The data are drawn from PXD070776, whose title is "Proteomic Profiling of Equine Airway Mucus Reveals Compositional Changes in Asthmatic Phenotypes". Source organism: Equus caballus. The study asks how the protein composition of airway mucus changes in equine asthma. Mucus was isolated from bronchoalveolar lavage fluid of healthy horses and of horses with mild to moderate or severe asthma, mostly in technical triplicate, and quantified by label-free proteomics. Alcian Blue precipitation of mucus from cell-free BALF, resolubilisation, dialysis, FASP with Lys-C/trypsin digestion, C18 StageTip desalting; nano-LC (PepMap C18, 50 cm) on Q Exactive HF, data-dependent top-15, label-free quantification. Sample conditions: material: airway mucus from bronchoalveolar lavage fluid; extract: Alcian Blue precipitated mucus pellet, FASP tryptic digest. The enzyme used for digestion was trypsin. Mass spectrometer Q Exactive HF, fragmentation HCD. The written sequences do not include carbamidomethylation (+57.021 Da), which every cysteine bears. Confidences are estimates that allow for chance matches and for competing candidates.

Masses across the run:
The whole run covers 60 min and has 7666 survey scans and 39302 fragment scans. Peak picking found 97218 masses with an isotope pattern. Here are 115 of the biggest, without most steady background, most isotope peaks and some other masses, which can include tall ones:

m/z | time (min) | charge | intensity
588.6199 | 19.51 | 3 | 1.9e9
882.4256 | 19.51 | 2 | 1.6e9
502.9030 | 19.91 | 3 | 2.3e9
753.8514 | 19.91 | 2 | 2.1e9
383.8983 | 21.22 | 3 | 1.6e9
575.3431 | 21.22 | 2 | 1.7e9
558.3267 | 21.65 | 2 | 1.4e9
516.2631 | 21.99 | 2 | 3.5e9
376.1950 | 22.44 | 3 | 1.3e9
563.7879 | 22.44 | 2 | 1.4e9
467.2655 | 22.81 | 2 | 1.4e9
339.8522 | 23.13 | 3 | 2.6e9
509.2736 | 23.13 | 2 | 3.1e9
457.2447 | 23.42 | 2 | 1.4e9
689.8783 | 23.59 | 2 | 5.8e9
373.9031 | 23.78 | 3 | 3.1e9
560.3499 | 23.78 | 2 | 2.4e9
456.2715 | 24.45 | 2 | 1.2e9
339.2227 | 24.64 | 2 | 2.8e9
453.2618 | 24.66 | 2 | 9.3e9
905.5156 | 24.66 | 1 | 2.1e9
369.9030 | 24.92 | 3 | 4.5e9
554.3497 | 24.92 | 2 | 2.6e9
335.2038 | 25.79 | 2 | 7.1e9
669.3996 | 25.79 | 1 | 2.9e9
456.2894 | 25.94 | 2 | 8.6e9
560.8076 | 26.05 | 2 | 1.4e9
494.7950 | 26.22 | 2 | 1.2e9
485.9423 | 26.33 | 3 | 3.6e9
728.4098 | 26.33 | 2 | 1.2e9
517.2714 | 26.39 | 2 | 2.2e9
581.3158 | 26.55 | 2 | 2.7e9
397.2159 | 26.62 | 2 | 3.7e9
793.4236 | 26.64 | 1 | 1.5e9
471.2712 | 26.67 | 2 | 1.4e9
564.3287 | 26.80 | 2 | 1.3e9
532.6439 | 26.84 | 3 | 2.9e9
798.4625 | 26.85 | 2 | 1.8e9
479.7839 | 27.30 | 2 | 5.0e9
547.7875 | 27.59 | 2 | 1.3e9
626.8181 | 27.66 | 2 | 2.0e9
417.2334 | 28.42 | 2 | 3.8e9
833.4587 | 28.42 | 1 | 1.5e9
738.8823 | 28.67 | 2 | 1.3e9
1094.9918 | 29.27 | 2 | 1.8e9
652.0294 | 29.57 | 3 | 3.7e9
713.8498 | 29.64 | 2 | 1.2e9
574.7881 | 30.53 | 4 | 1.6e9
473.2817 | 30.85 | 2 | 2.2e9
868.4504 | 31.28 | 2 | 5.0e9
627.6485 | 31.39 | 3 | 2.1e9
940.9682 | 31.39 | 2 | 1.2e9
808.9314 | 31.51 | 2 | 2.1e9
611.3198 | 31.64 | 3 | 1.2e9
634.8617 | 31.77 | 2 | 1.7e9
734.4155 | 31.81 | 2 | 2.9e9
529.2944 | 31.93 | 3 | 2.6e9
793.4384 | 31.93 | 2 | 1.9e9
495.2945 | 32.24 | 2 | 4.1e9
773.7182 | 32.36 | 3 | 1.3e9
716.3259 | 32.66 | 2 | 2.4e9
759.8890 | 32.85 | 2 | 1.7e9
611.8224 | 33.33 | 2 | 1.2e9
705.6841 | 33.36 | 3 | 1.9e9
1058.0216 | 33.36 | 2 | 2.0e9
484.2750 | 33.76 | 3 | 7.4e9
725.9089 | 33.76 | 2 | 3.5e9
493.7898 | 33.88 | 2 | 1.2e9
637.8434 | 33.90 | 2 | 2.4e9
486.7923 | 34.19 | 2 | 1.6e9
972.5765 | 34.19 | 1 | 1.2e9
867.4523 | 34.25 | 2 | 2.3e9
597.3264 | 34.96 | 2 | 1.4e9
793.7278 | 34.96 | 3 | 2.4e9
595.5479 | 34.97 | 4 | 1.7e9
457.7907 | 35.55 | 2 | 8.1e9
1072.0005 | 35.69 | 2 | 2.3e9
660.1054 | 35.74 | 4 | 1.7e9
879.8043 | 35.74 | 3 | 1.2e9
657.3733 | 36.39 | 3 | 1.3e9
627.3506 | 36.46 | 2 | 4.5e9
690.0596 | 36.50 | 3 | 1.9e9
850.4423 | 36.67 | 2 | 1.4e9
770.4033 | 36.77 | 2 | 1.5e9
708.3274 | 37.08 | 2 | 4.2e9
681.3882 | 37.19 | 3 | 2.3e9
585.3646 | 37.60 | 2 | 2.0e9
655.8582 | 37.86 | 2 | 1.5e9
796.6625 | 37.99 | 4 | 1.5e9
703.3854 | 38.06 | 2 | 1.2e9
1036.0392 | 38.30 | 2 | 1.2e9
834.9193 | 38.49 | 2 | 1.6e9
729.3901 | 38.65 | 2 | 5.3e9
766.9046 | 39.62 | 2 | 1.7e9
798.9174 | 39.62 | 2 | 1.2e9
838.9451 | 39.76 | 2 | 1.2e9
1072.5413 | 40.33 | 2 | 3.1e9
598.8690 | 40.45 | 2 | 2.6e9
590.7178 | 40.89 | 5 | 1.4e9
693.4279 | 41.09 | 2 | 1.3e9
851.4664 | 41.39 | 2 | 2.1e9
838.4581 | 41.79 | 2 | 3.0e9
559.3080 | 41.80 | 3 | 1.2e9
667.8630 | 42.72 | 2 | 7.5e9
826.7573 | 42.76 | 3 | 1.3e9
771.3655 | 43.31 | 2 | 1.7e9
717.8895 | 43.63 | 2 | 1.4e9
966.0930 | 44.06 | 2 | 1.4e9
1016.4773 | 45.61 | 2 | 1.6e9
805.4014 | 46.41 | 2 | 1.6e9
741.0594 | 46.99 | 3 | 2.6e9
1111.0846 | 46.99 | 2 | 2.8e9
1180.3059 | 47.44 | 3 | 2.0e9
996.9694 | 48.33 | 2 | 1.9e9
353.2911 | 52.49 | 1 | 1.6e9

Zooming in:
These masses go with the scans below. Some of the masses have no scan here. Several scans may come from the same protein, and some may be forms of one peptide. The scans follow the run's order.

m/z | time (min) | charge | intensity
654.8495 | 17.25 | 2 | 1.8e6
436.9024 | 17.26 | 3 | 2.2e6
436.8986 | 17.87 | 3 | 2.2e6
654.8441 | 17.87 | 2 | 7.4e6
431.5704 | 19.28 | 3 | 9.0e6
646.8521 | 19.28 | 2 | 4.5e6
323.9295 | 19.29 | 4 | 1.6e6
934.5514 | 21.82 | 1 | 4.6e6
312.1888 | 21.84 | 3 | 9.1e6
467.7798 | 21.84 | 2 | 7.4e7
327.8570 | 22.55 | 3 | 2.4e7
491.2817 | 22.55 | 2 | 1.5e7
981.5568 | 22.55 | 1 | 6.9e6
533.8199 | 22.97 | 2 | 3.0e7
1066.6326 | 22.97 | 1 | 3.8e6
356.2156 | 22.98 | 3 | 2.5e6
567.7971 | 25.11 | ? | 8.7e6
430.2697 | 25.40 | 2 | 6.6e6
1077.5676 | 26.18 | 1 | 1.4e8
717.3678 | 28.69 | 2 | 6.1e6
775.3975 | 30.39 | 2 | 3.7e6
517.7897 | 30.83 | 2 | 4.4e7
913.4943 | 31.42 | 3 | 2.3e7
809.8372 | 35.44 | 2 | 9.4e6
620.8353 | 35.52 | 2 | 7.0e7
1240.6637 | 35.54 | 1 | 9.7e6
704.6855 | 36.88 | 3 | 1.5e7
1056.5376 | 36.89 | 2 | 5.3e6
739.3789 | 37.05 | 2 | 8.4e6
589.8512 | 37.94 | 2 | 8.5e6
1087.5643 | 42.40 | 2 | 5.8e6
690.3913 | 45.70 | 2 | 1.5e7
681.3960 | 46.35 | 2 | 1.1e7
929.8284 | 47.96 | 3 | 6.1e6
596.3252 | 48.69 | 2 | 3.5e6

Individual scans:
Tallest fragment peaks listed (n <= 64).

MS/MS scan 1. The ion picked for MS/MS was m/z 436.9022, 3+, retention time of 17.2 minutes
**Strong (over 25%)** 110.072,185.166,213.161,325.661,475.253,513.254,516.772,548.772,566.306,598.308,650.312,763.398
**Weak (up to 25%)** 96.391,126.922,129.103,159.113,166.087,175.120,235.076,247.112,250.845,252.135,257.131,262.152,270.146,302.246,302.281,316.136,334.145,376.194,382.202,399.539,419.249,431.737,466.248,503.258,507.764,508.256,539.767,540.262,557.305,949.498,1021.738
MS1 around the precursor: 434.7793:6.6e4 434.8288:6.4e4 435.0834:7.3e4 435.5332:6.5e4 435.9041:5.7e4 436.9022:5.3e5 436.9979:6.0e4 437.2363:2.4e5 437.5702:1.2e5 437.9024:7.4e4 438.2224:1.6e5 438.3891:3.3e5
Marked peaks: 110.07 -> imm. H | 175.12 -> y1 | 185.17 -> a2 | 213.16 -> b2 | 235.08 -> int(M(ox)S) | 247.11 -> int(VM(ox)) | 257.13 -> y4^2 | 262.15 -> y2 | 316.14 -> int(VM(ox)S-H2O) | 325.66 -> y5^2 | 334.15 -> int(VM(ox)S) | 376.19 -> y3 | 382.20 -> y6^2 | 431.74 -> y7^2 | 466.25 -> y8-H2O^2 | 475.25 -> y8^2 | 513.25 -> y4 | 516.77 -> y9-CH4SO^2 | 539.77 -> y9-H2O^2 | 540.26 -> y9-NH3^2 | 548.77 -> y9^2 | 566.31 -> y10-CH4SO^2 | 598.31 -> y10^2 | 650.31 -> y5 | 763.40 -> y6 | 949.50 -> y8
Possible sequences:
1) IVM(ox)SVLHHNSR, 0.99
Protein: Complement C2 (C2, A0A3Q2IDE0)

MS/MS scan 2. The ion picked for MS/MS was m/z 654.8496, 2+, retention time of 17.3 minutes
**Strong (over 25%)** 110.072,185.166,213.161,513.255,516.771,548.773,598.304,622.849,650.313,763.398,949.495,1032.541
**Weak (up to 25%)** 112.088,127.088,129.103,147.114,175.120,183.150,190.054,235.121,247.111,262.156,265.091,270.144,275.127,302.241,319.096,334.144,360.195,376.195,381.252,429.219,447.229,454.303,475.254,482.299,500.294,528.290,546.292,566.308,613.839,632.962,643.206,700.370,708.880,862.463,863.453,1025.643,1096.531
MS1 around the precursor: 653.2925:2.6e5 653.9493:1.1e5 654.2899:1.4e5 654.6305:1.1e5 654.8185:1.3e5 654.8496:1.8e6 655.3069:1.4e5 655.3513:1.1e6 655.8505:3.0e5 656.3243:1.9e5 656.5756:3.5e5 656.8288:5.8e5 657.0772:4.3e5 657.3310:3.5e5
Same neutral mass as scan 1, in a different charge state and at about the same time. Recurring here: scan 1's y3, y4, y5, y6, y8, y8^2, y9^2 and y10^2.
Marked peaks: 110.07 -> imm. H | 112.09 -> imm. R-NH3 | 175.12 -> y1 | 185.17 -> a2 | 213.16 -> b2 | 247.11 -> int(VM(ox)) | 262.16 -> y2 | 275.13 -> int(HH) | 334.14 -> int(VM(ox)S) | 360.20 -> b3 | 376.20 -> y3 | 429.22 -> b4-H2O | 447.23 -> b4 | 475.25 -> y8^2 | 482.30 -> b5-CH4SO | 513.26 -> y4 | 516.77 -> y9-CH4SO^2 | 528.29 -> b5-H2O | 546.29 -> b5 | 548.77 -> y9^2 | 566.31 -> y10-CH4SO^2 | 598.30 -> y10^2 | 622.85 -> p-CH4SO^2 | 650.31 -> y5 | 763.40 -> y6 | 862.46 -> y7 | 949.50 -> y8 | 1032.54 -> y9-CH4SO | 1096.53 -> y9
Possible sequences:
1) IVM(ox)SVLHHNSR, 0.99
Protein: Complement C2 (C2, A0A3Q2IDE0)

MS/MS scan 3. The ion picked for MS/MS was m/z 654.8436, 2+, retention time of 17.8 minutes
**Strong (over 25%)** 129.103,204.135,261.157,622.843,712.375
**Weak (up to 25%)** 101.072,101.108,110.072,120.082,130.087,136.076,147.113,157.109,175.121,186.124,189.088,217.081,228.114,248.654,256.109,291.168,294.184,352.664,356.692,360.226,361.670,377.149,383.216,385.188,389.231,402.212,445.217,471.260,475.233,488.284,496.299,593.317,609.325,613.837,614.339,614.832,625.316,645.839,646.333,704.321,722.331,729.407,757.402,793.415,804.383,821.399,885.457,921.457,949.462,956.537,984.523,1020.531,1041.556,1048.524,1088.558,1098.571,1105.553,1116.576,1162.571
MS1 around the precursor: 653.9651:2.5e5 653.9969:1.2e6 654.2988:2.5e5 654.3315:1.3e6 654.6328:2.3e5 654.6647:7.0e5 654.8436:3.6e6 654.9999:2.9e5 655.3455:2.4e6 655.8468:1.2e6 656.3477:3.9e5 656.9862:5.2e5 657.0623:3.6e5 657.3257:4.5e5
Marked peaks: 101.07 -> imm. Q | 101.11 -> imm. K | 129.10 -> y1-H2O | 130.09 -> y1-NH3 | 136.08 -> imm. Y | 147.11 -> y1 | 186.12 -> y2-H2O | 204.14 -> y2 | 261.16 -> y3 | 294.18 -> y6^2 | 352.66 -> b6-H2O^2 | 360.23 -> y4 | 361.67 -> b6^2 | 389.23 -> a3 | 471.26 -> y5-NH3 | 475.23 -> b8^2 | 488.28 -> y5 | 622.84 -> p-CH4SO^2 | 645.84 -> p-H2O^2 | 646.33 -> p-NH3^2 | 704.32 -> b6-H2O | 722.33 -> b6 | 757.40 -> b7-CH4SO | 804.38 -> b7-NH3 | 821.40 -> b7 | 885.46 -> b8-CH4SO | 949.46 -> b8 | 1020.53 -> a9 | 1041.56 -> b10-CH4SO | 1048.52 -> b9 | 1098.57 -> b11-CH4SO | 1105.55 -> b10 | 1162.57 -> b11
Possible sequences:
1) RPYM(ox)ASVQVGGK, 0.99
Protein: Complement factor D (A0A3Q2LBP6)

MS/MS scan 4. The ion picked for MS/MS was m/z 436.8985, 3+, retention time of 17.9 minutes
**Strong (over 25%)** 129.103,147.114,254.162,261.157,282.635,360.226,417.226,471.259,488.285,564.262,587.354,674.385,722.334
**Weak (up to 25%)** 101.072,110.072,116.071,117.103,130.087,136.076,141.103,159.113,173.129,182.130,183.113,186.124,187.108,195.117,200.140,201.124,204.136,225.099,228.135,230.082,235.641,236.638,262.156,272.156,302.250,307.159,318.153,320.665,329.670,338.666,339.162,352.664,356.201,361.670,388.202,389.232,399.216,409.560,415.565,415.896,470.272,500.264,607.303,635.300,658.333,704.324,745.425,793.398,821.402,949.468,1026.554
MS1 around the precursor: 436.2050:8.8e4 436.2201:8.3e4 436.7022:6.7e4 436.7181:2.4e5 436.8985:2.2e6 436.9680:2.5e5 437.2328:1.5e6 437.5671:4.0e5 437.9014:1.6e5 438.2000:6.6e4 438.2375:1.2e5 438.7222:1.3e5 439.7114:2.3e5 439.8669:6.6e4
Same neutral mass as scan 3, in a different charge state and at about the same time. The peaks in common include that scan's b6^2, b7, b8, y1, y2, y3, y4 and y5.
Marked peaks: 101.07 -> imm. Q | 129.10 -> y1-H2O | 130.09 -> y1-NH3 | 136.08 -> imm. Y | 147.11 -> y1 | 186.12 -> y2-H2O | 187.11 -> y2-NH3 | 200.14 -> int(VQ-CO) | 204.14 -> y2 | 228.14 -> int(VQ) | 254.16 -> b2 | 261.16 -> y3 | 282.64 -> b4^2 | 318.15 -> b5^2 | 352.66 -> b6-H2O^2 | 360.23 -> y4 | 361.67 -> b6^2 | 389.23 -> a3 | 399.22 -> b3-H2O | 415.57 -> p-CH4SO^3 | 415.90 -> p-CH4SO^3 13C | 417.23 -> b3 | 471.26 -> y5-NH3 | 488.29 -> y5 | 500.26 -> b4-CH4SO | 564.26 -> b4 | 587.35 -> y6 | 607.30 -> a5 | 635.30 -> b5 | 658.33 -> b6-CH4SO | 674.39 -> y7 | 704.32 -> b6-H2O | 722.33 -> b6 | 745.43 -> y8 | 821.40 -> b7 | 949.47 -> b8
Possible sequences:
1) RPYM(ox)ASVQVGGK, 0.99
Protein: Complement factor D (A0A3Q2LBP6)

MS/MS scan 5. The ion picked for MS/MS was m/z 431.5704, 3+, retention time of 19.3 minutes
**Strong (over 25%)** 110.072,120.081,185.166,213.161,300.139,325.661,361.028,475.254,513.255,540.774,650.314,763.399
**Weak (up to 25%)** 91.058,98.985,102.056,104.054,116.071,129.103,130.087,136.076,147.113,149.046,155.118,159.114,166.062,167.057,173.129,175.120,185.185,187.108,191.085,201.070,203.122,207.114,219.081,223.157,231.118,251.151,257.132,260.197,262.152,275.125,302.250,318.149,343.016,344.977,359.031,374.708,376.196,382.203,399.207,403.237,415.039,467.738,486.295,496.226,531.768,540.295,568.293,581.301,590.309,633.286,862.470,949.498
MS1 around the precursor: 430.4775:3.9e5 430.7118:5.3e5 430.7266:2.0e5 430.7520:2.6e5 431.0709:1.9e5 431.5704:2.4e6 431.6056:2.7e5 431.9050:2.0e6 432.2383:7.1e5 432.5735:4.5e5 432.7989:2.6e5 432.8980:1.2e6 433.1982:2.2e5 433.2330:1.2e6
Compared with scan 2, this peptide measures about 16.00 Da lighter. The peaks in common include that scan's y2, y3, y4, y5, y6, y7, y8 and y8^2. Moved by the same mass, divided by the ion's charge: scan 2's y9^2 to 540.77, y10^2 to 590.31.
Marked peaks: 104.05 -> imm. M | 110.07 -> imm. H | 159.11 -> int(SV-CO) | 175.12 -> y1 | 185.17 -> a2 | 187.11 -> int(SV) | 191.09 -> int(MS-CO) | 201.07 -> int(MS-H2O) | 203.12 -> int(VM-CO) | 213.16 -> b2 | 219.08 -> int(MS) | 223.16 -> int(LH-CO) | 231.12 -> int(VM) | 251.15 -> int(LH) | 257.13 -> y4^2 | 262.15 -> y2 | 275.13 -> int(HH) | 300.14 -> int(VMS-H2O) | 318.15 -> int(VMS) | 325.66 -> y5^2 | 376.20 -> y3 | 382.20 -> y6^2 | 475.25 -> y8^2 | 496.23 -> y4-NH3 | 513.26 -> y4 | 531.77 -> y9-H2O^2 | 540.77 -> y9^2 | 581.30 -> y10-H2O^2 | 590.31 -> y10^2 | 633.29 -> y5-NH3 | 650.31 -> y5 | 763.40 -> y6 | 862.47 -> y7 | 949.50 -> y8
Possible sequences:
1) IVMSVLHHNSR, 0.99
Protein: Complement C2 (C2, A0A3Q2IDE0)

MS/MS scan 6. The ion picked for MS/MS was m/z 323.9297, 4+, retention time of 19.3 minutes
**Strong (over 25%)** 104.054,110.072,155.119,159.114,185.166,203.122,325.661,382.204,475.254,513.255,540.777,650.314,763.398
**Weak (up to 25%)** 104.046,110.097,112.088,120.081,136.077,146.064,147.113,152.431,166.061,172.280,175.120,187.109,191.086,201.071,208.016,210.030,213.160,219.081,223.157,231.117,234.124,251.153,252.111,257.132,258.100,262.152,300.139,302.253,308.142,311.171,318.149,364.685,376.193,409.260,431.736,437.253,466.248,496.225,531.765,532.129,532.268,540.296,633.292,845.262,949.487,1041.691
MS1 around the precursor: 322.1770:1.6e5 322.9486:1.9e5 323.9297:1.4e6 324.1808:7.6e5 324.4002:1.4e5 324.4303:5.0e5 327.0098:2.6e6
The same neutral mass as scan 5, in a different charge state and at about the same time. The peaks in common include scan 5's y4, y4^2, y5, y5^2, y6, y6^2, y8^2 and y9^2.
Marked peaks: 104.05 -> imm. M | 110.07 -> imm. H | 112.09 -> imm. R-NH3 | 159.11 -> int(SV-CO) | 175.12 -> y1 | 185.17 -> a2 | 187.11 -> int(SV) | 191.09 -> int(MS-CO) | 201.07 -> int(MS-H2O) | 203.12 -> int(VM-CO) | 213.16 -> b2 | 219.08 -> int(MS) | 223.16 -> int(LH-CO) | 231.12 -> int(VM) | 251.15 -> int(LH) | 252.11 -> int(HN) | 257.13 -> y4^2 | 262.15 -> y2 | 300.14 -> int(VMS-H2O) | 318.15 -> int(VMS) | 325.66 -> y5^2 | 376.19 -> y3 | 382.20 -> y6^2 | 431.74 -> y7^2 | 437.25 -> int(SVLH) | 466.25 -> y8-H2O^2 | 475.25 -> y8^2 | 496.23 -> y4-NH3 | 513.26 -> y4 | 531.77 -> y9-H2O^2 | 532.27 -> y9-H2O^2 13C | 540.78 -> y9^2 | 633.29 -> y5-NH3 | 650.31 -> y5 | 763.40 -> y6
Possible sequences:
1) IVMSVLHHNSR, 0.99
Protein: Complement C2 (C2, A0A3Q2IDE0)

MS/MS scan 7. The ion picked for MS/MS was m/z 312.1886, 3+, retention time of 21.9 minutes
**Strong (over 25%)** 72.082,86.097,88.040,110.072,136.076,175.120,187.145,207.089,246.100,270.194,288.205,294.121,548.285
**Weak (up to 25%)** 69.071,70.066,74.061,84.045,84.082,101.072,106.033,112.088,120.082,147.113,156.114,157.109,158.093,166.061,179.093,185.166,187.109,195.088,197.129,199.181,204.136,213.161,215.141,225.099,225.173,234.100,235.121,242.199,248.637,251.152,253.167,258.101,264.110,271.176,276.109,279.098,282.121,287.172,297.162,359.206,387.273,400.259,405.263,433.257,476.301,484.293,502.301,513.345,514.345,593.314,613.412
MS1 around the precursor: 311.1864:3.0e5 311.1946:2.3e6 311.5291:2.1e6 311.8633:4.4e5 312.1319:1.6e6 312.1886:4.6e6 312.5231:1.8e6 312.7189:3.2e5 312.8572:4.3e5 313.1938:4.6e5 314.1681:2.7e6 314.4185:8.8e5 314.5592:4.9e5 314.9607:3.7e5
Marked peaks: 72.08 -> imm. V | 86.10 -> imm. L/I | 88.04 -> imm. D | 112.09 -> imm. R-NH3 | 136.08 -> imm. Y | 157.11 -> y1-H2O | 158.09 -> y1-NH3 | 175.12 -> y1 | 185.17 -> int(VI-CO) | 213.16 -> int(VI) | 242.20 -> a2 | 253.17 -> b2-NH3 | 270.19 -> b2 | 271.18 -> y2-NH3 | 279.10 -> int(YD) | 288.21 -> y2 | 387.27 -> y3 | 405.26 -> a3 | 433.26 -> b3 | 484.29 -> y4-H2O | 502.30 -> y4 | 548.29 -> b4
Possible sequences:
1) RLYDVIR, 0.99
Protein: Complement factor D (A0A3Q2LBP6)

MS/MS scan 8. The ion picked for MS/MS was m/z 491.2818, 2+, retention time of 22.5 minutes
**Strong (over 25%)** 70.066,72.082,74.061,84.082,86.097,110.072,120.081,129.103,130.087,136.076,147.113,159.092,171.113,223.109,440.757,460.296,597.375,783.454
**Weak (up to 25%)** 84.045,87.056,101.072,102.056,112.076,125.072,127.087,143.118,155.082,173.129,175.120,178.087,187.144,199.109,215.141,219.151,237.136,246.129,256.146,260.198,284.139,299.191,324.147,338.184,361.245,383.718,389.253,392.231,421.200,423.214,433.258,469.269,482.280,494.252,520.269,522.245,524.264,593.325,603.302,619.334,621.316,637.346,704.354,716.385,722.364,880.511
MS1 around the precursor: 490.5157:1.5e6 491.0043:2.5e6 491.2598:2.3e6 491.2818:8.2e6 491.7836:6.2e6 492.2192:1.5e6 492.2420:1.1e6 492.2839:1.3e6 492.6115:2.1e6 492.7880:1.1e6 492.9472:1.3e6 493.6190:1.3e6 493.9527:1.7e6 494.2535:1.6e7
Marked peaks: 70.07 -> imm. P | 72.08 -> imm. V | 74.06 -> a1 | 84.08 -> imm. K-NH3 | 86.10 -> imm. L/I | 110.07 -> imm. H | 129.10 -> y1-H2O | 130.09 -> y1-NH3 | 147.11 -> y1 | 159.09 -> imm. W | 171.11 -> a2 | 187.14 -> int(TI-CO) | 199.11 -> b2 | 215.14 -> int(TI) | 237.14 -> int(HV) | 256.15 -> int(PW-CO) | 260.20 -> y2 | 284.14 -> int(PW) | 299.19 -> y5^2 | 324.15 -> int(WH) | 338.18 -> int(HVT) | 361.25 -> y3 | 383.72 -> y6-NH3^2 | 392.23 -> y6^2 | 421.20 -> int(PWH) | 423.21 -> int(WHV) | 440.76 -> y7^2 | 482.28 -> p-H2O^2 | 494.25 -> a4 | 520.27 -> int(PWHV) | 522.25 -> b4 | 524.26 -> int(WHVT) | 593.33 -> a5 | 597.38 -> y5 | 603.30 -> b5-H2O | 621.32 -> b5 | 704.35 -> b6-H2O | 722.36 -> b6 | 783.45 -> y6 | 880.51 -> y7
Possible sequences:
1) TPWHVTIK, 0.99
Protein: Complement C2 (C2, A0A3Q2IDE0)

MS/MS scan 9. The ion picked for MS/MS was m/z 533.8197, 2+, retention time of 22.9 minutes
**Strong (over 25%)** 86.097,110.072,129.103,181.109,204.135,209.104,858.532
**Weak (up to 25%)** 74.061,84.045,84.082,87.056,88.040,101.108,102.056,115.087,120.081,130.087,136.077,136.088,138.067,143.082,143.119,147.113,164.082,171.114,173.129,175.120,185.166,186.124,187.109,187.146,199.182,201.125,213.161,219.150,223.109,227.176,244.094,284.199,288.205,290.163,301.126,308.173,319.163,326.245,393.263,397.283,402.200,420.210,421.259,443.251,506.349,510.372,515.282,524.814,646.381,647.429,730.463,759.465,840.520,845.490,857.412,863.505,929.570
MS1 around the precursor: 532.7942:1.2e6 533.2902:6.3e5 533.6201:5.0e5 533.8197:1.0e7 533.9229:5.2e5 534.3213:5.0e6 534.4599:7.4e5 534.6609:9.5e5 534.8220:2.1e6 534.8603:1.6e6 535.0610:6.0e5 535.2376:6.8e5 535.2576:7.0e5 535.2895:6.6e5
Marked peaks: 74.06 -> imm. T | 84.08 -> imm. K-NH3 | 86.10 -> imm. L/I | 88.04 -> imm. D | 101.11 -> imm. K | 110.07 -> imm. H | 129.10 -> y1-H2O | 130.09 -> y1-NH3 | 143.12 -> int(AV-CO) | 147.11 -> y1 | 171.11 -> int(AV) | 181.11 -> a2 | 185.17 -> int(VI-CO) | 186.12 -> y2-H2O | 187.11 -> y2-NH3 | 199.18 -> int(IL-CO) | 204.14 -> y2 | 209.10 -> b2 | 213.16 -> int(VI) | 227.18 -> int(IL) | 284.20 -> int(AVI) | 290.16 -> b3-H2O | 308.17 -> b3 | 319.16 -> y3 | 326.25 -> int(VIL) | 393.26 -> a4 | 397.28 -> int(AVIL) | 402.20 -> y4-H2O | 420.21 -> y4 | 421.26 -> b4 | 443.25 -> int(LLTD) | 515.28 -> y5-H2O | 524.81 -> p-H2O^2 | 646.38 -> y6 | 647.43 -> b6 | 730.46 -> b7-H2O | 759.47 -> y7 | 840.52 -> y8-H2O | 845.49 -> b8-H2O | 858.53 -> y8 | 863.51 -> b8 | 929.57 -> y9
Possible sequences:
1) HAVILLTDGK, 0.99
Protein: Complement C2 (C2, A0A3Q2IDE0)

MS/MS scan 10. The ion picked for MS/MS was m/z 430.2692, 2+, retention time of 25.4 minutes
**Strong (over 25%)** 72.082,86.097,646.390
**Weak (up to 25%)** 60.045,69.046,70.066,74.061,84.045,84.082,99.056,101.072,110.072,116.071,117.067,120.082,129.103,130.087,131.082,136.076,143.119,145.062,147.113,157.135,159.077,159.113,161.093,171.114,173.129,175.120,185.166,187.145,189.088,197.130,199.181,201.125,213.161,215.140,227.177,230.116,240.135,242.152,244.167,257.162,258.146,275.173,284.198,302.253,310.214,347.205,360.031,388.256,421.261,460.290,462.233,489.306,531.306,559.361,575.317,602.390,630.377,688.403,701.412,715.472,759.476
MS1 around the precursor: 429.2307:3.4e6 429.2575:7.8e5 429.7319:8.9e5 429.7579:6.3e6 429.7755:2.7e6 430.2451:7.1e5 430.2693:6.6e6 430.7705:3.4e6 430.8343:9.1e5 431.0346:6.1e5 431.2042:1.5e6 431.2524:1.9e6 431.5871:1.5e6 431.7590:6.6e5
Marked peaks: 60.05 -> imm. S | 74.06 -> imm. T | 84.05 -> imm. Q-NH3 | 84.08 -> imm. K-NH3 | 86.10 -> imm. L/I | 101.07 -> imm. Q | 117.07 -> a2 | 129.10 -> y1-H2O | 130.09 -> y1-NH3 | 145.06 -> b2 | 147.11 -> y1 | 240.14 -> b3-H2O | 257.16 -> y2-H2O | 258.15 -> b3 | 275.17 -> y2 | 388.26 -> y3 | 421.26 -> p-H2O^2 | 489.31 -> y4 | 602.39 -> y5 | 715.47 -> y6
Possible sequences:
1) GSLLTLQK, 0.99
Protein: Aspartyl/asparaginyl beta-hydroxylase (ASPH, A0A3Q2LSJ6)

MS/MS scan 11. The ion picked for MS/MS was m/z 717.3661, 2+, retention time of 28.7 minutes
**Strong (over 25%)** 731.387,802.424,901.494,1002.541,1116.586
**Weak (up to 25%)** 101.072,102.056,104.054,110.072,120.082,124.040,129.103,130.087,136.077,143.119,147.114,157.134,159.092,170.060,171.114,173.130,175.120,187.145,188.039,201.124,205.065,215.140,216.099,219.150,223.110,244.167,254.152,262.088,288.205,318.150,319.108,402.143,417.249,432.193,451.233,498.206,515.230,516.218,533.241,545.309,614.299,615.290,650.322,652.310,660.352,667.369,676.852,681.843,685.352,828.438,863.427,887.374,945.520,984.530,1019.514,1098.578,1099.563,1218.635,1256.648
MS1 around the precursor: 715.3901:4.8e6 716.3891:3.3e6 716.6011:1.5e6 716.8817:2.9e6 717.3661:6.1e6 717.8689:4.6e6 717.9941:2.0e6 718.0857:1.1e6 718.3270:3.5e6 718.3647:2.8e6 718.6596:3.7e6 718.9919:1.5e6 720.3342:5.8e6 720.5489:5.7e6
Marked peaks: 101.07 -> imm. Q | 102.06 -> imm. E | 104.05 -> imm. M | 143.12 -> a2 | 159.09 -> imm. W | 171.11 -> b2 | 173.13 -> int(TV-CO) | 175.12 -> y1 | 201.12 -> int(TV) | 205.07 -> int(GM(ox)) | 216.10 -> int(NT) | 254.15 -> b3-CH4SO | 262.09 -> int(M(ox)N) | 288.21 -> y2 | 318.15 -> b3 | 319.11 -> int(GM(ox)N) | 417.25 -> y3 | 432.19 -> b4 | 515.23 -> b5-H2O | 516.22 -> b5-NH3 | 533.24 -> b5 | 545.31 -> y4 | 614.30 -> b6-H2O | 615.29 -> b6-NH3 | 652.31 -> y11-NH3^2 | 731.39 -> y5 | 802.42 -> y6 | 901.49 -> y7 | 984.53 -> y8-H2O | 1002.54 -> y8 | 1098.58 -> y9-H2O | 1099.56 -> y9-NH3 | 1116.59 -> y9 | 1256.65 -> y11-CH4SO
Possible sequences:
1) LGM(ox)NTVAWQEIR, 0.99
Protein: Complement C2 (C2, A0A3Q2IDE0)

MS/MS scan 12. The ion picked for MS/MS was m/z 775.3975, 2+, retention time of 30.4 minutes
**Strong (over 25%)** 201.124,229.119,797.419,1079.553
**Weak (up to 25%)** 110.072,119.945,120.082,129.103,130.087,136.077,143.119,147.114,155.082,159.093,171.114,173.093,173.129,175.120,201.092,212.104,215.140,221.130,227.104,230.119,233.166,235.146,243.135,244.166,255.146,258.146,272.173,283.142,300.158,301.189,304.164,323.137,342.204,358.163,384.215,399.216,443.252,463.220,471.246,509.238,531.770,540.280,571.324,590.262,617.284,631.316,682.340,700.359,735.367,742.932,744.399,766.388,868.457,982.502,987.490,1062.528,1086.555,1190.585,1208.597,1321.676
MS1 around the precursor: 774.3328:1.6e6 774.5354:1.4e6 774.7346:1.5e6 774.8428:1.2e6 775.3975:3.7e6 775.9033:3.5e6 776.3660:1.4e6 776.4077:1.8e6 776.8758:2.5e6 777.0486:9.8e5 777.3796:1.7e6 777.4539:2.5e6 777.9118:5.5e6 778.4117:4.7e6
Marked peaks: 143.12 -> int(AV-CO) | 171.11 -> int(AV) | 175.12 -> y1 | 201.12 -> a2 | 212.10 -> int(PN) | 215.14 -> int(LE-CO) | 227.10 -> int(EP) | 229.12 -> b2 | 243.14 -> int(LE) | 283.14 -> int(PNA) | 300.16 -> int(AVE) | 304.16 -> y2 | 342.20 -> b3 | 399.22 -> y7^2 | 443.25 -> a4 | 471.25 -> b4 | 509.24 -> int(PNAPE) | 531.77 -> y10-NH3^2 | 540.28 -> y10^2 | 571.32 -> y5 | 682.34 -> b6 | 700.36 -> y6 | 735.37 -> b7-H2O | 766.39 -> p-H2O^2 | 797.42 -> y7 | 868.46 -> y8 | 982.50 -> y9 | 1062.53 -> y10-NH3 | 1079.55 -> y10 | 1190.59 -> y11-H2O | 1208.60 -> y11 | 1321.68 -> y12
Possible sequences:
1) DILEPNAPEPAVER, 0.99
Protein: Tigger transposable element derived 5 (TIGD5, A0A9L0TCD0)

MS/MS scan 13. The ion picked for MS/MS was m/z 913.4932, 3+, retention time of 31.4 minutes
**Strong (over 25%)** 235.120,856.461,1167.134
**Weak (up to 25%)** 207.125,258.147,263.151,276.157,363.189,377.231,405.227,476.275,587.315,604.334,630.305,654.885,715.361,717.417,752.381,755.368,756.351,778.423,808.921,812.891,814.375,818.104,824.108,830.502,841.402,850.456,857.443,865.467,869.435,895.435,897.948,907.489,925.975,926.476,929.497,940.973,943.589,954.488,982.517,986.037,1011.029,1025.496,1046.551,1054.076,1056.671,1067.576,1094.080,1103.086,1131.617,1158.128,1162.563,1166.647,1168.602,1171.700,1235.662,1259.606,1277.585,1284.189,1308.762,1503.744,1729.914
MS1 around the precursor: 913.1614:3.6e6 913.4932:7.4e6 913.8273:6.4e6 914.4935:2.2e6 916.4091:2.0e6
Marked peaks: 207.13 -> int(PH-CO) | 235.12 -> int(PH) | 258.15 -> y2-H2O | 276.16 -> y2 | 363.19 -> y3 | 377.23 -> a4 | 405.23 -> b4 | 476.28 -> y4 | 604.33 -> y5 | 654.89 -> y11^2 | 715.36 -> b13^2 | 717.42 -> y6 | 824.11 -> y21^3 | 830.50 -> y7 | 841.40 -> b15^2 | 856.46 -> y22^3 | 897.95 -> b16^2 | 907.49 -> p-NH3^3 | 943.59 -> y8 | 954.49 -> b17^2 | 1011.03 -> b18^2 | 1054.08 -> y18^2 | 1056.67 -> y9 | 1067.58 -> b19^2 | 1158.13 -> y20-H2O^2 | 1167.13 -> y20^2 | 1171.70 -> y10 | 1235.66 -> y21^2 | 1284.19 -> y22^2 | 1308.76 -> y11
Possible sequences:
1) AVPHPESRPETIDHDLLLLQLSEK with an M+1 precursor, 0.99
Protein: Complement factor D (A0A3Q2LBP6)

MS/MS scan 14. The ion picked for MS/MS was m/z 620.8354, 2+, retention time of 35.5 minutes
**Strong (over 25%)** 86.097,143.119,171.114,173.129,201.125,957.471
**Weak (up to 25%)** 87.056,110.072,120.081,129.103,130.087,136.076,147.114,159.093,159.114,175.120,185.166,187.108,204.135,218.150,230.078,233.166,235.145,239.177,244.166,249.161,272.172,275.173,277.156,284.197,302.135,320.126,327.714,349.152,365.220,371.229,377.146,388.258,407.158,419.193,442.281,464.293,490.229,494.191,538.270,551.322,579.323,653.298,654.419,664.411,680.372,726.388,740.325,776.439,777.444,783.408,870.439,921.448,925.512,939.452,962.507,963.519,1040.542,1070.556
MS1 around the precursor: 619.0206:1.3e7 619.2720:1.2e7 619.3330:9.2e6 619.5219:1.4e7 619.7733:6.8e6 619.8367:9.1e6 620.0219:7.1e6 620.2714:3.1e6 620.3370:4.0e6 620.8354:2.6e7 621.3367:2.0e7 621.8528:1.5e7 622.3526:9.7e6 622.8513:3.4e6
Marked peaks: 86.10 -> imm. L/I | 120.08 -> imm. F | 129.10 -> y1-H2O | 130.09 -> y1-NH3 | 143.12 -> a2 | 147.11 -> y1 | 171.11 -> b2 | 201.13 -> y2-NH3 | 218.15 -> y2 | 284.20 -> b3 | 320.13 -> int(GFD) | 365.22 -> y3 | 371.23 -> b4 | 407.16 -> int(SGFD) | 419.19 -> int(GFDV) | 464.29 -> y4 | 579.32 -> y5 | 726.39 -> y6 | 783.41 -> y7 | 870.44 -> y8 | 939.45 -> y9-H2O | 957.47 -> y9 | 1070.56 -> y10
Possible sequences:
1) AVISSGFDVFAK, 0.99
Protein: Complement C2 (C2, A0A3Q2IDE0)

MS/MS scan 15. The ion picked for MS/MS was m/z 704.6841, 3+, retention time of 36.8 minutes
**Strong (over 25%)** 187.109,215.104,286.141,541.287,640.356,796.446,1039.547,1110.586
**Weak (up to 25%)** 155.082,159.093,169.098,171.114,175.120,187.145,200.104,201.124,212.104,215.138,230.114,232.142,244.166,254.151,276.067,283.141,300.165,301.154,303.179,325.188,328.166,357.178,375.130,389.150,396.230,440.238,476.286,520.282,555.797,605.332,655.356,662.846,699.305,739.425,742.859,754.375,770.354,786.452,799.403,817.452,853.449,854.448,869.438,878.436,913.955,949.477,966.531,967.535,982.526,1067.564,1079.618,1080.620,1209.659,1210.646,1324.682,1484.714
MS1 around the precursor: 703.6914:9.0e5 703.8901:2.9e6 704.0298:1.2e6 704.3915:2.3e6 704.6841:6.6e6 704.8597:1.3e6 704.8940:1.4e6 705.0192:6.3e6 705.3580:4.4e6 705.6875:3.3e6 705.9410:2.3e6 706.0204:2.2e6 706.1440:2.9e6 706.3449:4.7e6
Marked peaks: 159.09 -> imm. W | 171.11 -> int(VA) | 175.12 -> y1 | 187.11 -> a2 | 187.15 -> int(TL-CO) | 201.12 -> int(VT) | 212.10 -> int(AGT-H2O) | 215.10 -> b2 | 215.14 -> int(TL) | 230.11 -> int(AGT) | 232.14 -> y2 | 276.07 -> int(CD) | 286.14 -> b3 | 301.15 -> int(AAGT) | 303.18 -> y3 | 357.18 -> b4 | 389.15 -> int(LCD) | 440.24 -> y4 | 520.28 -> y10^2 | 541.29 -> y5 | 555.80 -> y11^2 | 605.33 -> y12^2 | 640.36 -> y6 | 662.85 -> y13^2 | 739.43 -> y7 | 742.86 -> y14^2 | 770.35 -> b8-H2O | 796.45 -> y8 | 799.40 -> y15^2 | 869.44 -> y17-H2O^2 | 878.44 -> y17^2 | 913.96 -> y18^2 | 949.48 -> y19^2 | 982.53 -> y9 | 1039.55 -> y10 | 1110.59 -> y11 | 1209.66 -> y12 | 1324.68 -> y13 | 1484.71 -> y14
Possible sequences:
1) DVAAGTLCDVAGWGVVTHAGR, 0.99
Protein: Complement factor D (A0A3Q2LBP6)
Likely also present: GAAGALLVYDITSR, charge 2, m/z 703.89; its peaks: 200.10 -> b3 | 476.29 -> y4 | 754.38 -> y6 | 853.45 -> y7 | 966.53 -> y8 | 1079.62 -> y9

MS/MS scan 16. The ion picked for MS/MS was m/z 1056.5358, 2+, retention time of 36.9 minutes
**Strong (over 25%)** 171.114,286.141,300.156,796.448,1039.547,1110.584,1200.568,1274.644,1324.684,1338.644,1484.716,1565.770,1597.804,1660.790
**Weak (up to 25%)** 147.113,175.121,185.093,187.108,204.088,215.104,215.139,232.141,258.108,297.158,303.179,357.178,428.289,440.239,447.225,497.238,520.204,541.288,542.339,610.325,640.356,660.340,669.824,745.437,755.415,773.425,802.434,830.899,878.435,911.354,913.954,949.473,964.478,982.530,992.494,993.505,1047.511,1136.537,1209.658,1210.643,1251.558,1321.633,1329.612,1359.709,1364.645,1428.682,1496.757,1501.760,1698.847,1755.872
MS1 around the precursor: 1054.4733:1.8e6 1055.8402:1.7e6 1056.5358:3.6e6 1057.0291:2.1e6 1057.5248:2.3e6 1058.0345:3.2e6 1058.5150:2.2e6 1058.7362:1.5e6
Same neutral mass as scan 15, at another charge and at about the same time. Shared peaks include scan 15's y10, y11, y12, y13, y14, y17^2, y18^2 and y19^2.
Marked peaks: 171.11 -> int(VA) | 175.12 -> y1 | 187.11 -> a2 | 215.10 -> b2 | 215.14 -> int(TL) | 232.14 -> y2 | 286.14 -> b3 | 303.18 -> y3 | 357.18 -> b4 | 440.24 -> y4 | 497.24 -> b6-H2O | 541.29 -> y5 | 610.33 -> b7-H2O | 640.36 -> y6 | 796.45 -> y8 | 878.44 -> y17^2 | 913.95 -> y18^2 | 949.47 -> y19^2 | 982.53 -> y9 | 1039.55 -> y10 | 1047.51 -> p-H2O^2 | 1110.58 -> y11 | 1209.66 -> y12 | 1324.68 -> y13 | 1484.72 -> y14 | 1597.80 -> y15 | 1698.85 -> y16 | 1755.87 -> y17
Possible sequences:
1) DVAAGTLCDVAGWGVVTHAGR, 0.90
Protein: Complement factor D (A0A3Q2LBP6)

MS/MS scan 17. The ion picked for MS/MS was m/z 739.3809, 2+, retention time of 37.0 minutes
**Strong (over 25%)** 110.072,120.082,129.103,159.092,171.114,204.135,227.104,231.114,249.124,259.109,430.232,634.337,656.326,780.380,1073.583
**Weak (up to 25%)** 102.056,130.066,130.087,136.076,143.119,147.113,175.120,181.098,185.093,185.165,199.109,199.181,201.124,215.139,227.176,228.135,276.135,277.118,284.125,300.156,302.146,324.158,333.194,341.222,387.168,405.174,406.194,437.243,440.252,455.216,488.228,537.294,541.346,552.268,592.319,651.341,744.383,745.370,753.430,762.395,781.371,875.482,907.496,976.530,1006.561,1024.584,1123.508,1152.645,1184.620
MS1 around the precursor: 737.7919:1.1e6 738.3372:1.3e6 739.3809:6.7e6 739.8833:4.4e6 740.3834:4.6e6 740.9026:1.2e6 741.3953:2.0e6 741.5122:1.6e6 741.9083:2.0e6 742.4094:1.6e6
Marked peaks: 102.06 -> a1 | 120.08 -> imm. F | 129.10 -> y1-H2O | 130.09 -> y1-NH3 | 147.11 -> y1 | 159.09 -> imm. W | 171.11 -> int(PT-CO) | 181.10 -> int(PT-H2O) | 199.11 -> int(PT) | 215.14 -> int(TI) | 249.12 -> a2 | 259.11 -> b2-H2O | 276.14 -> int(FQ) | 277.12 -> b2 | 333.19 -> y2 | 387.17 -> b3-H2O | 405.17 -> b3 | 440.25 -> int(QPTI) | 488.23 -> int(PGFW) | 537.29 -> y9^2 | 592.32 -> y10-H2O^2 | 634.34 -> y5 | 745.37 -> y6-NH3 | 762.40 -> y6 | 875.48 -> y7 | 976.53 -> y8 | 1073.58 -> y9 | 1184.62 -> y10-NH3
Possible sequences:
1) EFQPTIQPGFWK, 0.99
Protein: Chromosome 13 C16orf89 homolog (C13H16orf89, F6XS73)

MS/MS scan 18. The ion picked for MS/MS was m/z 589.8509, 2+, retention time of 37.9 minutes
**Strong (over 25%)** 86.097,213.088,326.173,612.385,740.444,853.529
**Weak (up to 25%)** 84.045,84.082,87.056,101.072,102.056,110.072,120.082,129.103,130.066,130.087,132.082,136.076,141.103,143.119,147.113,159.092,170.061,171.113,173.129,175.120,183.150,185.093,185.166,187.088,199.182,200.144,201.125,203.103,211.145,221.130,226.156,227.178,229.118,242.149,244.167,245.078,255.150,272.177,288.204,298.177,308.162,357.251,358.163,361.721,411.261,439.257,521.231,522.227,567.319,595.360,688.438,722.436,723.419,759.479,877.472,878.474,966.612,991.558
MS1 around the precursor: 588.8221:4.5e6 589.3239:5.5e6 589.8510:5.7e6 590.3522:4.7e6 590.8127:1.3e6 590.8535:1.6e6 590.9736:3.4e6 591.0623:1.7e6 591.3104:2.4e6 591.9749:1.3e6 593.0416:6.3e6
Marked peaks: 84.05 -> imm. Q-NH3 | 86.10 -> imm. L/I | 87.06 -> imm. N | 101.07 -> imm. Q | 175.12 -> y1 | 183.15 -> int(PL-CO) | 185.09 -> a2 | 199.18 -> int(LL-CO) | 211.15 -> int(PL) | 213.09 -> b2 | 227.18 -> int(LL) | 242.15 -> int(LQ) | 288.20 -> y2 | 298.18 -> a3 | 308.16 -> b3-H2O | 326.17 -> b3 | 411.26 -> a4 | 439.26 -> b4 | 567.32 -> b5 | 595.36 -> y5-NH3 | 612.39 -> y5 | 723.42 -> y6-NH3 | 740.44 -> y6 | 853.53 -> y7 | 966.61 -> y8
Possible sequences:
1) DPLLQPLNLR, 0.99
Protein: Chromosome 13 C16orf89 homolog (C13H16orf89, F6XS73)

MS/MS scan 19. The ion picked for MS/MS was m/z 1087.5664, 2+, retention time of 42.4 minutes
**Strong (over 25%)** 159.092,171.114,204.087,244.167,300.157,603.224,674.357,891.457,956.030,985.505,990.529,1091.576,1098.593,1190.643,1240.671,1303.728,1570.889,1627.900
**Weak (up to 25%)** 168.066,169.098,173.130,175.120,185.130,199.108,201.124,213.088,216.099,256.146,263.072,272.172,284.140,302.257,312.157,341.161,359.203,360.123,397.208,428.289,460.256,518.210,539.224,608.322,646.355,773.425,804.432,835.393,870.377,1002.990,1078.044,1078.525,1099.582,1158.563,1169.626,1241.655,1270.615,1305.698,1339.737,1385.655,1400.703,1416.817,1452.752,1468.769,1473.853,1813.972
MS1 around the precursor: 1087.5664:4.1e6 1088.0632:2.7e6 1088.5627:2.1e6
Marked peaks: 185.13 -> b2 | 300.16 -> int(EVA) | 312.16 -> int(PDV) | 397.21 -> b4-H2O | 674.36 -> y6 | 773.43 -> y7 | 835.39 -> b7 | 985.51 -> y9 | 1098.59 -> y10 | 1169.63 -> y11 | 1240.67 -> y12 | 1339.74 -> y13 | 1468.77 -> y14
Possible sequences:
1) AIETYQEVAALPDVPADLMK, 0.90
Protein: Aspartyl/asparaginyl beta-hydroxylase (ASPH, A0A3Q2LSJ6)

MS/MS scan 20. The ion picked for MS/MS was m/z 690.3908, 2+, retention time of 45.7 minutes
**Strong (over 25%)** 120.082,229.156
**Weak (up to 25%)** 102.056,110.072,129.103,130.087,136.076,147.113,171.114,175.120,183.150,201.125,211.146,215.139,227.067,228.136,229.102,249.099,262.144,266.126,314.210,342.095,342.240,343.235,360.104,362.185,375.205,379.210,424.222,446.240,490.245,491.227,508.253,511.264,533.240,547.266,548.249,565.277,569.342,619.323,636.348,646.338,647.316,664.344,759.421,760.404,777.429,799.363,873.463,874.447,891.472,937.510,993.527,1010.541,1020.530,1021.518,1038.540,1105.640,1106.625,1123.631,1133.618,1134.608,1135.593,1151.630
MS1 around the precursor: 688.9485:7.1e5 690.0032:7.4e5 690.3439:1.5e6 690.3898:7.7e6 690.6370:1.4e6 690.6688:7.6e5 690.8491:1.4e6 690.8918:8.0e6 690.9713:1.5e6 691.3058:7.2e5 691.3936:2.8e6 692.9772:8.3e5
Marked peaks: 102.06 -> imm. E | 110.07 -> imm. H | 120.08 -> imm. F | 211.15 -> y2-H2O | 228.14 -> int(LN) | 229.16 -> y2 | 249.10 -> b2-NH3 | 266.13 -> b2 | 342.24 -> y3 | 362.19 -> b3-NH3 | 375.21 -> int(LNF) | 379.21 -> b3 | 446.24 -> b8^2 | 490.25 -> b4-H2O | 491.23 -> b4-NH3 | 508.25 -> b4 | 511.26 -> b9-NH3^2 | 547.27 -> b5-H2O | 548.25 -> b5-NH3 | 565.28 -> b5 | 636.35 -> a6 | 646.34 -> b6-H2O | 647.32 -> b6-NH3 | 664.34 -> b6 | 759.42 -> b7-H2O | 760.40 -> b7-NH3 | 777.43 -> b7 | 873.46 -> b8-H2O | 874.45 -> b8-NH3 | 891.47 -> b8 | 1010.54 -> a9 | 1020.53 -> b9-H2O | 1021.52 -> b9-NH3 | 1038.54 -> b9 | 1123.63 -> a10 | 1133.62 -> b10-H2O | 1134.61 -> b10-NH3 | 1151.63 -> b10
Possible sequences:
1) QHLEGVLNFLPL, 0.99
Protein: Complement C2 (C2, A0A3Q2IDE0)

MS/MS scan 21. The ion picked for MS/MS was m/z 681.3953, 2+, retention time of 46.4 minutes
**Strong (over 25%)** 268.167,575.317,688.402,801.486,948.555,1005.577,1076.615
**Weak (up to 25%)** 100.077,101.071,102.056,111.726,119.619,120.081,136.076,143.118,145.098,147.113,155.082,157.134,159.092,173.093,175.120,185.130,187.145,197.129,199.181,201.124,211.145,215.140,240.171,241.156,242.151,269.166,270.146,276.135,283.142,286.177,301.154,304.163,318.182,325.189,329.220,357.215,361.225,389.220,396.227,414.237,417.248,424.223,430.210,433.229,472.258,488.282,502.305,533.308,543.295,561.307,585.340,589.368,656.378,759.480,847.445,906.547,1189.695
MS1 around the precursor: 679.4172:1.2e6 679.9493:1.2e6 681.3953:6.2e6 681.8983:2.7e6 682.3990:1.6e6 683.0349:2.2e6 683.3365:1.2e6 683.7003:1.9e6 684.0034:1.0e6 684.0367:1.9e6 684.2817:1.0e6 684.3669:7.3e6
Marked peaks: 102.06 -> imm. E | 120.08 -> imm. F | 145.10 -> a2 | 155.08 -> b2-H2O | 157.13 -> int(IA-CO) | 173.09 -> b2 | 175.12 -> y1 | 185.13 -> int(IA) | 187.15 -> int(TI-CO) | 197.13 -> int(TI-H2O) | 201.12 -> int(LS) | 215.14 -> int(TI) | 242.15 -> int(IAG) | 268.17 -> b3-H2O | 276.14 -> int(AGF) | 286.18 -> b3 | 304.16 -> y2 | 318.18 -> int(GFI) | 329.22 -> a4 | 357.22 -> b4 | 389.22 -> int(IAGF) | 396.23 -> b5-H2O | 414.24 -> b5 | 417.25 -> y3 | 488.28 -> y4 | 533.31 -> a6 | 543.30 -> b6-H2O | 561.31 -> b6 | 575.32 -> y5 | 656.38 -> b7-H2O | 688.40 -> y6 | 801.49 -> y7 | 948.56 -> y8 | 1005.58 -> y9 | 1076.62 -> y10 | 1189.70 -> y11
Possible sequences:
1) ATIAGFILSALER, 0.99
Protein: Chromosome 13 C16orf89 homolog (C13H16orf89, F6XS73)

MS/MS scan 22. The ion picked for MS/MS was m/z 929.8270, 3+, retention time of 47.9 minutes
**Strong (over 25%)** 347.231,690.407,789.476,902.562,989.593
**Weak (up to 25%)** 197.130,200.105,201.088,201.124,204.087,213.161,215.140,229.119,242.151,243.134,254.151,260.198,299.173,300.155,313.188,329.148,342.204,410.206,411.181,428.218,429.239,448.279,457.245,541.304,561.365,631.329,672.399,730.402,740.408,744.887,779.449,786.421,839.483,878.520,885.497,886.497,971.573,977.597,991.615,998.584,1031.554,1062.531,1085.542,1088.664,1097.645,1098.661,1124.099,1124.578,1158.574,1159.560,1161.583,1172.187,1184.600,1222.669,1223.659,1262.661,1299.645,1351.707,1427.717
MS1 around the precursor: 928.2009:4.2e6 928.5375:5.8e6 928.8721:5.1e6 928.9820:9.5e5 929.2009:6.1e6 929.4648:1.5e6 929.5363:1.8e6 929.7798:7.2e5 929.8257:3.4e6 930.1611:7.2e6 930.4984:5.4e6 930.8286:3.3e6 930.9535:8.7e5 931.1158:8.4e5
Marked peaks: -
Possible sequences: no reliable match

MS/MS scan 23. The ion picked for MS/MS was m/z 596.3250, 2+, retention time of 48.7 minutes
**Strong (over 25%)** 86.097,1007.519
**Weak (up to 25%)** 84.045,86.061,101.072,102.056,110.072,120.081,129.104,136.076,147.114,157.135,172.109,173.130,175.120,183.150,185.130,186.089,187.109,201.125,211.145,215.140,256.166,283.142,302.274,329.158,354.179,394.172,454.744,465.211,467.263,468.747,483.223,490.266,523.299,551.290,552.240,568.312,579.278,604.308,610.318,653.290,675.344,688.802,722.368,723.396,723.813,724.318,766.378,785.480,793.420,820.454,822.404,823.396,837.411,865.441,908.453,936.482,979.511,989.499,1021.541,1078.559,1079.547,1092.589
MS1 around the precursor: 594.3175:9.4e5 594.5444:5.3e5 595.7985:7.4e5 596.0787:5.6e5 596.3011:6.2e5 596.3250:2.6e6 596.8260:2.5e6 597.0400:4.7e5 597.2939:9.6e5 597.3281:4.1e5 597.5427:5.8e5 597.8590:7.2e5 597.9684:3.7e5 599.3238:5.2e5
Marked peaks: -
Possible sequences: no peptide assigned

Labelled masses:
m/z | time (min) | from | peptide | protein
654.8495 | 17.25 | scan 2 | IVM(ox)SVLHHNSR | Complement C2 (A0A3Q2IDE0)
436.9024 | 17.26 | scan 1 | IVM(ox)SVLHHNSR | Complement C2 (A0A3Q2IDE0)
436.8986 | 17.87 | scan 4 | RPYM(ox)ASVQVGGK | Complement factor D (A0A3Q2LBP6)
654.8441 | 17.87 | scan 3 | RPYM(ox)ASVQVGGK | Complement factor D (A0A3Q2LBP6)
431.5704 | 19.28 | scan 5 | IVMSVLHHNSR | Complement C2 (A0A3Q2IDE0)
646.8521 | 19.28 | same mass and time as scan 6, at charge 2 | IVMSVLHHNSR | Complement C2 (A0A3Q2IDE0)
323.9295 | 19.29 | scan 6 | IVMSVLHHNSR | Complement C2 (A0A3Q2IDE0)
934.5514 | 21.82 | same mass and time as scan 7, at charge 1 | RLYDVIR | Complement factor D (A0A3Q2LBP6)
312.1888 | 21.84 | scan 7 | RLYDVIR | Complement factor D (A0A3Q2LBP6)
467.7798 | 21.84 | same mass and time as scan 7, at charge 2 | RLYDVIR | Complement factor D (A0A3Q2LBP6)
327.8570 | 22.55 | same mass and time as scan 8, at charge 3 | TPWHVTIK | Complement C2 (A0A3Q2IDE0)
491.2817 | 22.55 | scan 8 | TPWHVTIK | Complement C2 (A0A3Q2IDE0)
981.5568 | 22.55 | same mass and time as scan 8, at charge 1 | TPWHVTIK | Complement C2 (A0A3Q2IDE0)
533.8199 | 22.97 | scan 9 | HAVILLTDGK | Complement C2 (A0A3Q2IDE0)
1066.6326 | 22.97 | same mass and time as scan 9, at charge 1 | HAVILLTDGK | Complement C2 (A0A3Q2IDE0)
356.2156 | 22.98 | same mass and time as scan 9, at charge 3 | HAVILLTDGK | Complement C2 (A0A3Q2IDE0)
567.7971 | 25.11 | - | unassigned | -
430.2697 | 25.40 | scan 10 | GSLLTLQK | ASPH
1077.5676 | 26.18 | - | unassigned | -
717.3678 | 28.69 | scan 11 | LGM(ox)NTVAWQEIR | Complement C2 (A0A3Q2IDE0)
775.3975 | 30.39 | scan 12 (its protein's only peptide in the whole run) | DILEPNAPEPAVER | TIGD5 (rests on one peptide)
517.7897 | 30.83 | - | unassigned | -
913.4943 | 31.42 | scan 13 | AVPHPESRPETIDHDLLLLQLSEK with an M+1 precursor | Complement factor D (A0A3Q2LBP6)
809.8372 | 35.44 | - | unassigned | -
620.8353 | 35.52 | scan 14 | AVISSGFDVFAK | Complement C2 (A0A3Q2IDE0)
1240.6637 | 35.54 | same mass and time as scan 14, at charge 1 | AVISSGFDVFAK | Complement C2 (A0A3Q2IDE0)
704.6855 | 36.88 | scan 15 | DVAAGTLCDVAGWGVVTHAGR | Complement factor D (A0A3Q2LBP6)
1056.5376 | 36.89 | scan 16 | DVAAGTLCDVAGWGVVTHAGR | Complement factor D (A0A3Q2LBP6)
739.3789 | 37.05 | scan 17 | EFQPTIQPGFWK | C13H16orf89
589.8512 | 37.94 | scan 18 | DPLLQPLNLR | C13H16orf89
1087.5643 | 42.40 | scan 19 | AIETYQEVAALPDVPADLMK | ASPH
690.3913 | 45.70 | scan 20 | QHLEGVLNFLPL | Complement C2 (A0A3Q2IDE0)
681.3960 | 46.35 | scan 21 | ATIAGFILSALER | C13H16orf89
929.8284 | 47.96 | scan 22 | unassigned | -
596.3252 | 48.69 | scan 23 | unassigned | -

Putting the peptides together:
- Scans 1, 2, 5, 6, 8, 9, 11, 14 and 20: 6 peptides of Complement C2 (C2, A0A3Q2IDE0). These scans cover residues 172-182, 225-246, 346-353, 406-417 and 608-619 of its 619 residues.
- Scans 3, 4, 7, 13, 15 and 16: 4 peptides of Complement factor D (A0A3Q2LBP6). These scans cover residues 197-208, 253-283 and 301-321 of its 419 residues.
- Scans 10 and 19: 2 peptides of Aspartyl/asparaginyl beta-hydroxylase (ASPH, A0A3Q2LSJ6). These scans cover residues 407-426 and 444-451 of its 784 residues.
- Scans 17, 18 and 21: 3 peptides of Chromosome 13 C16orf89 homolog (C13H16orf89, F6XS73). These scans cover residues 79-91, 128-137 and 166-177 of its 407 residues.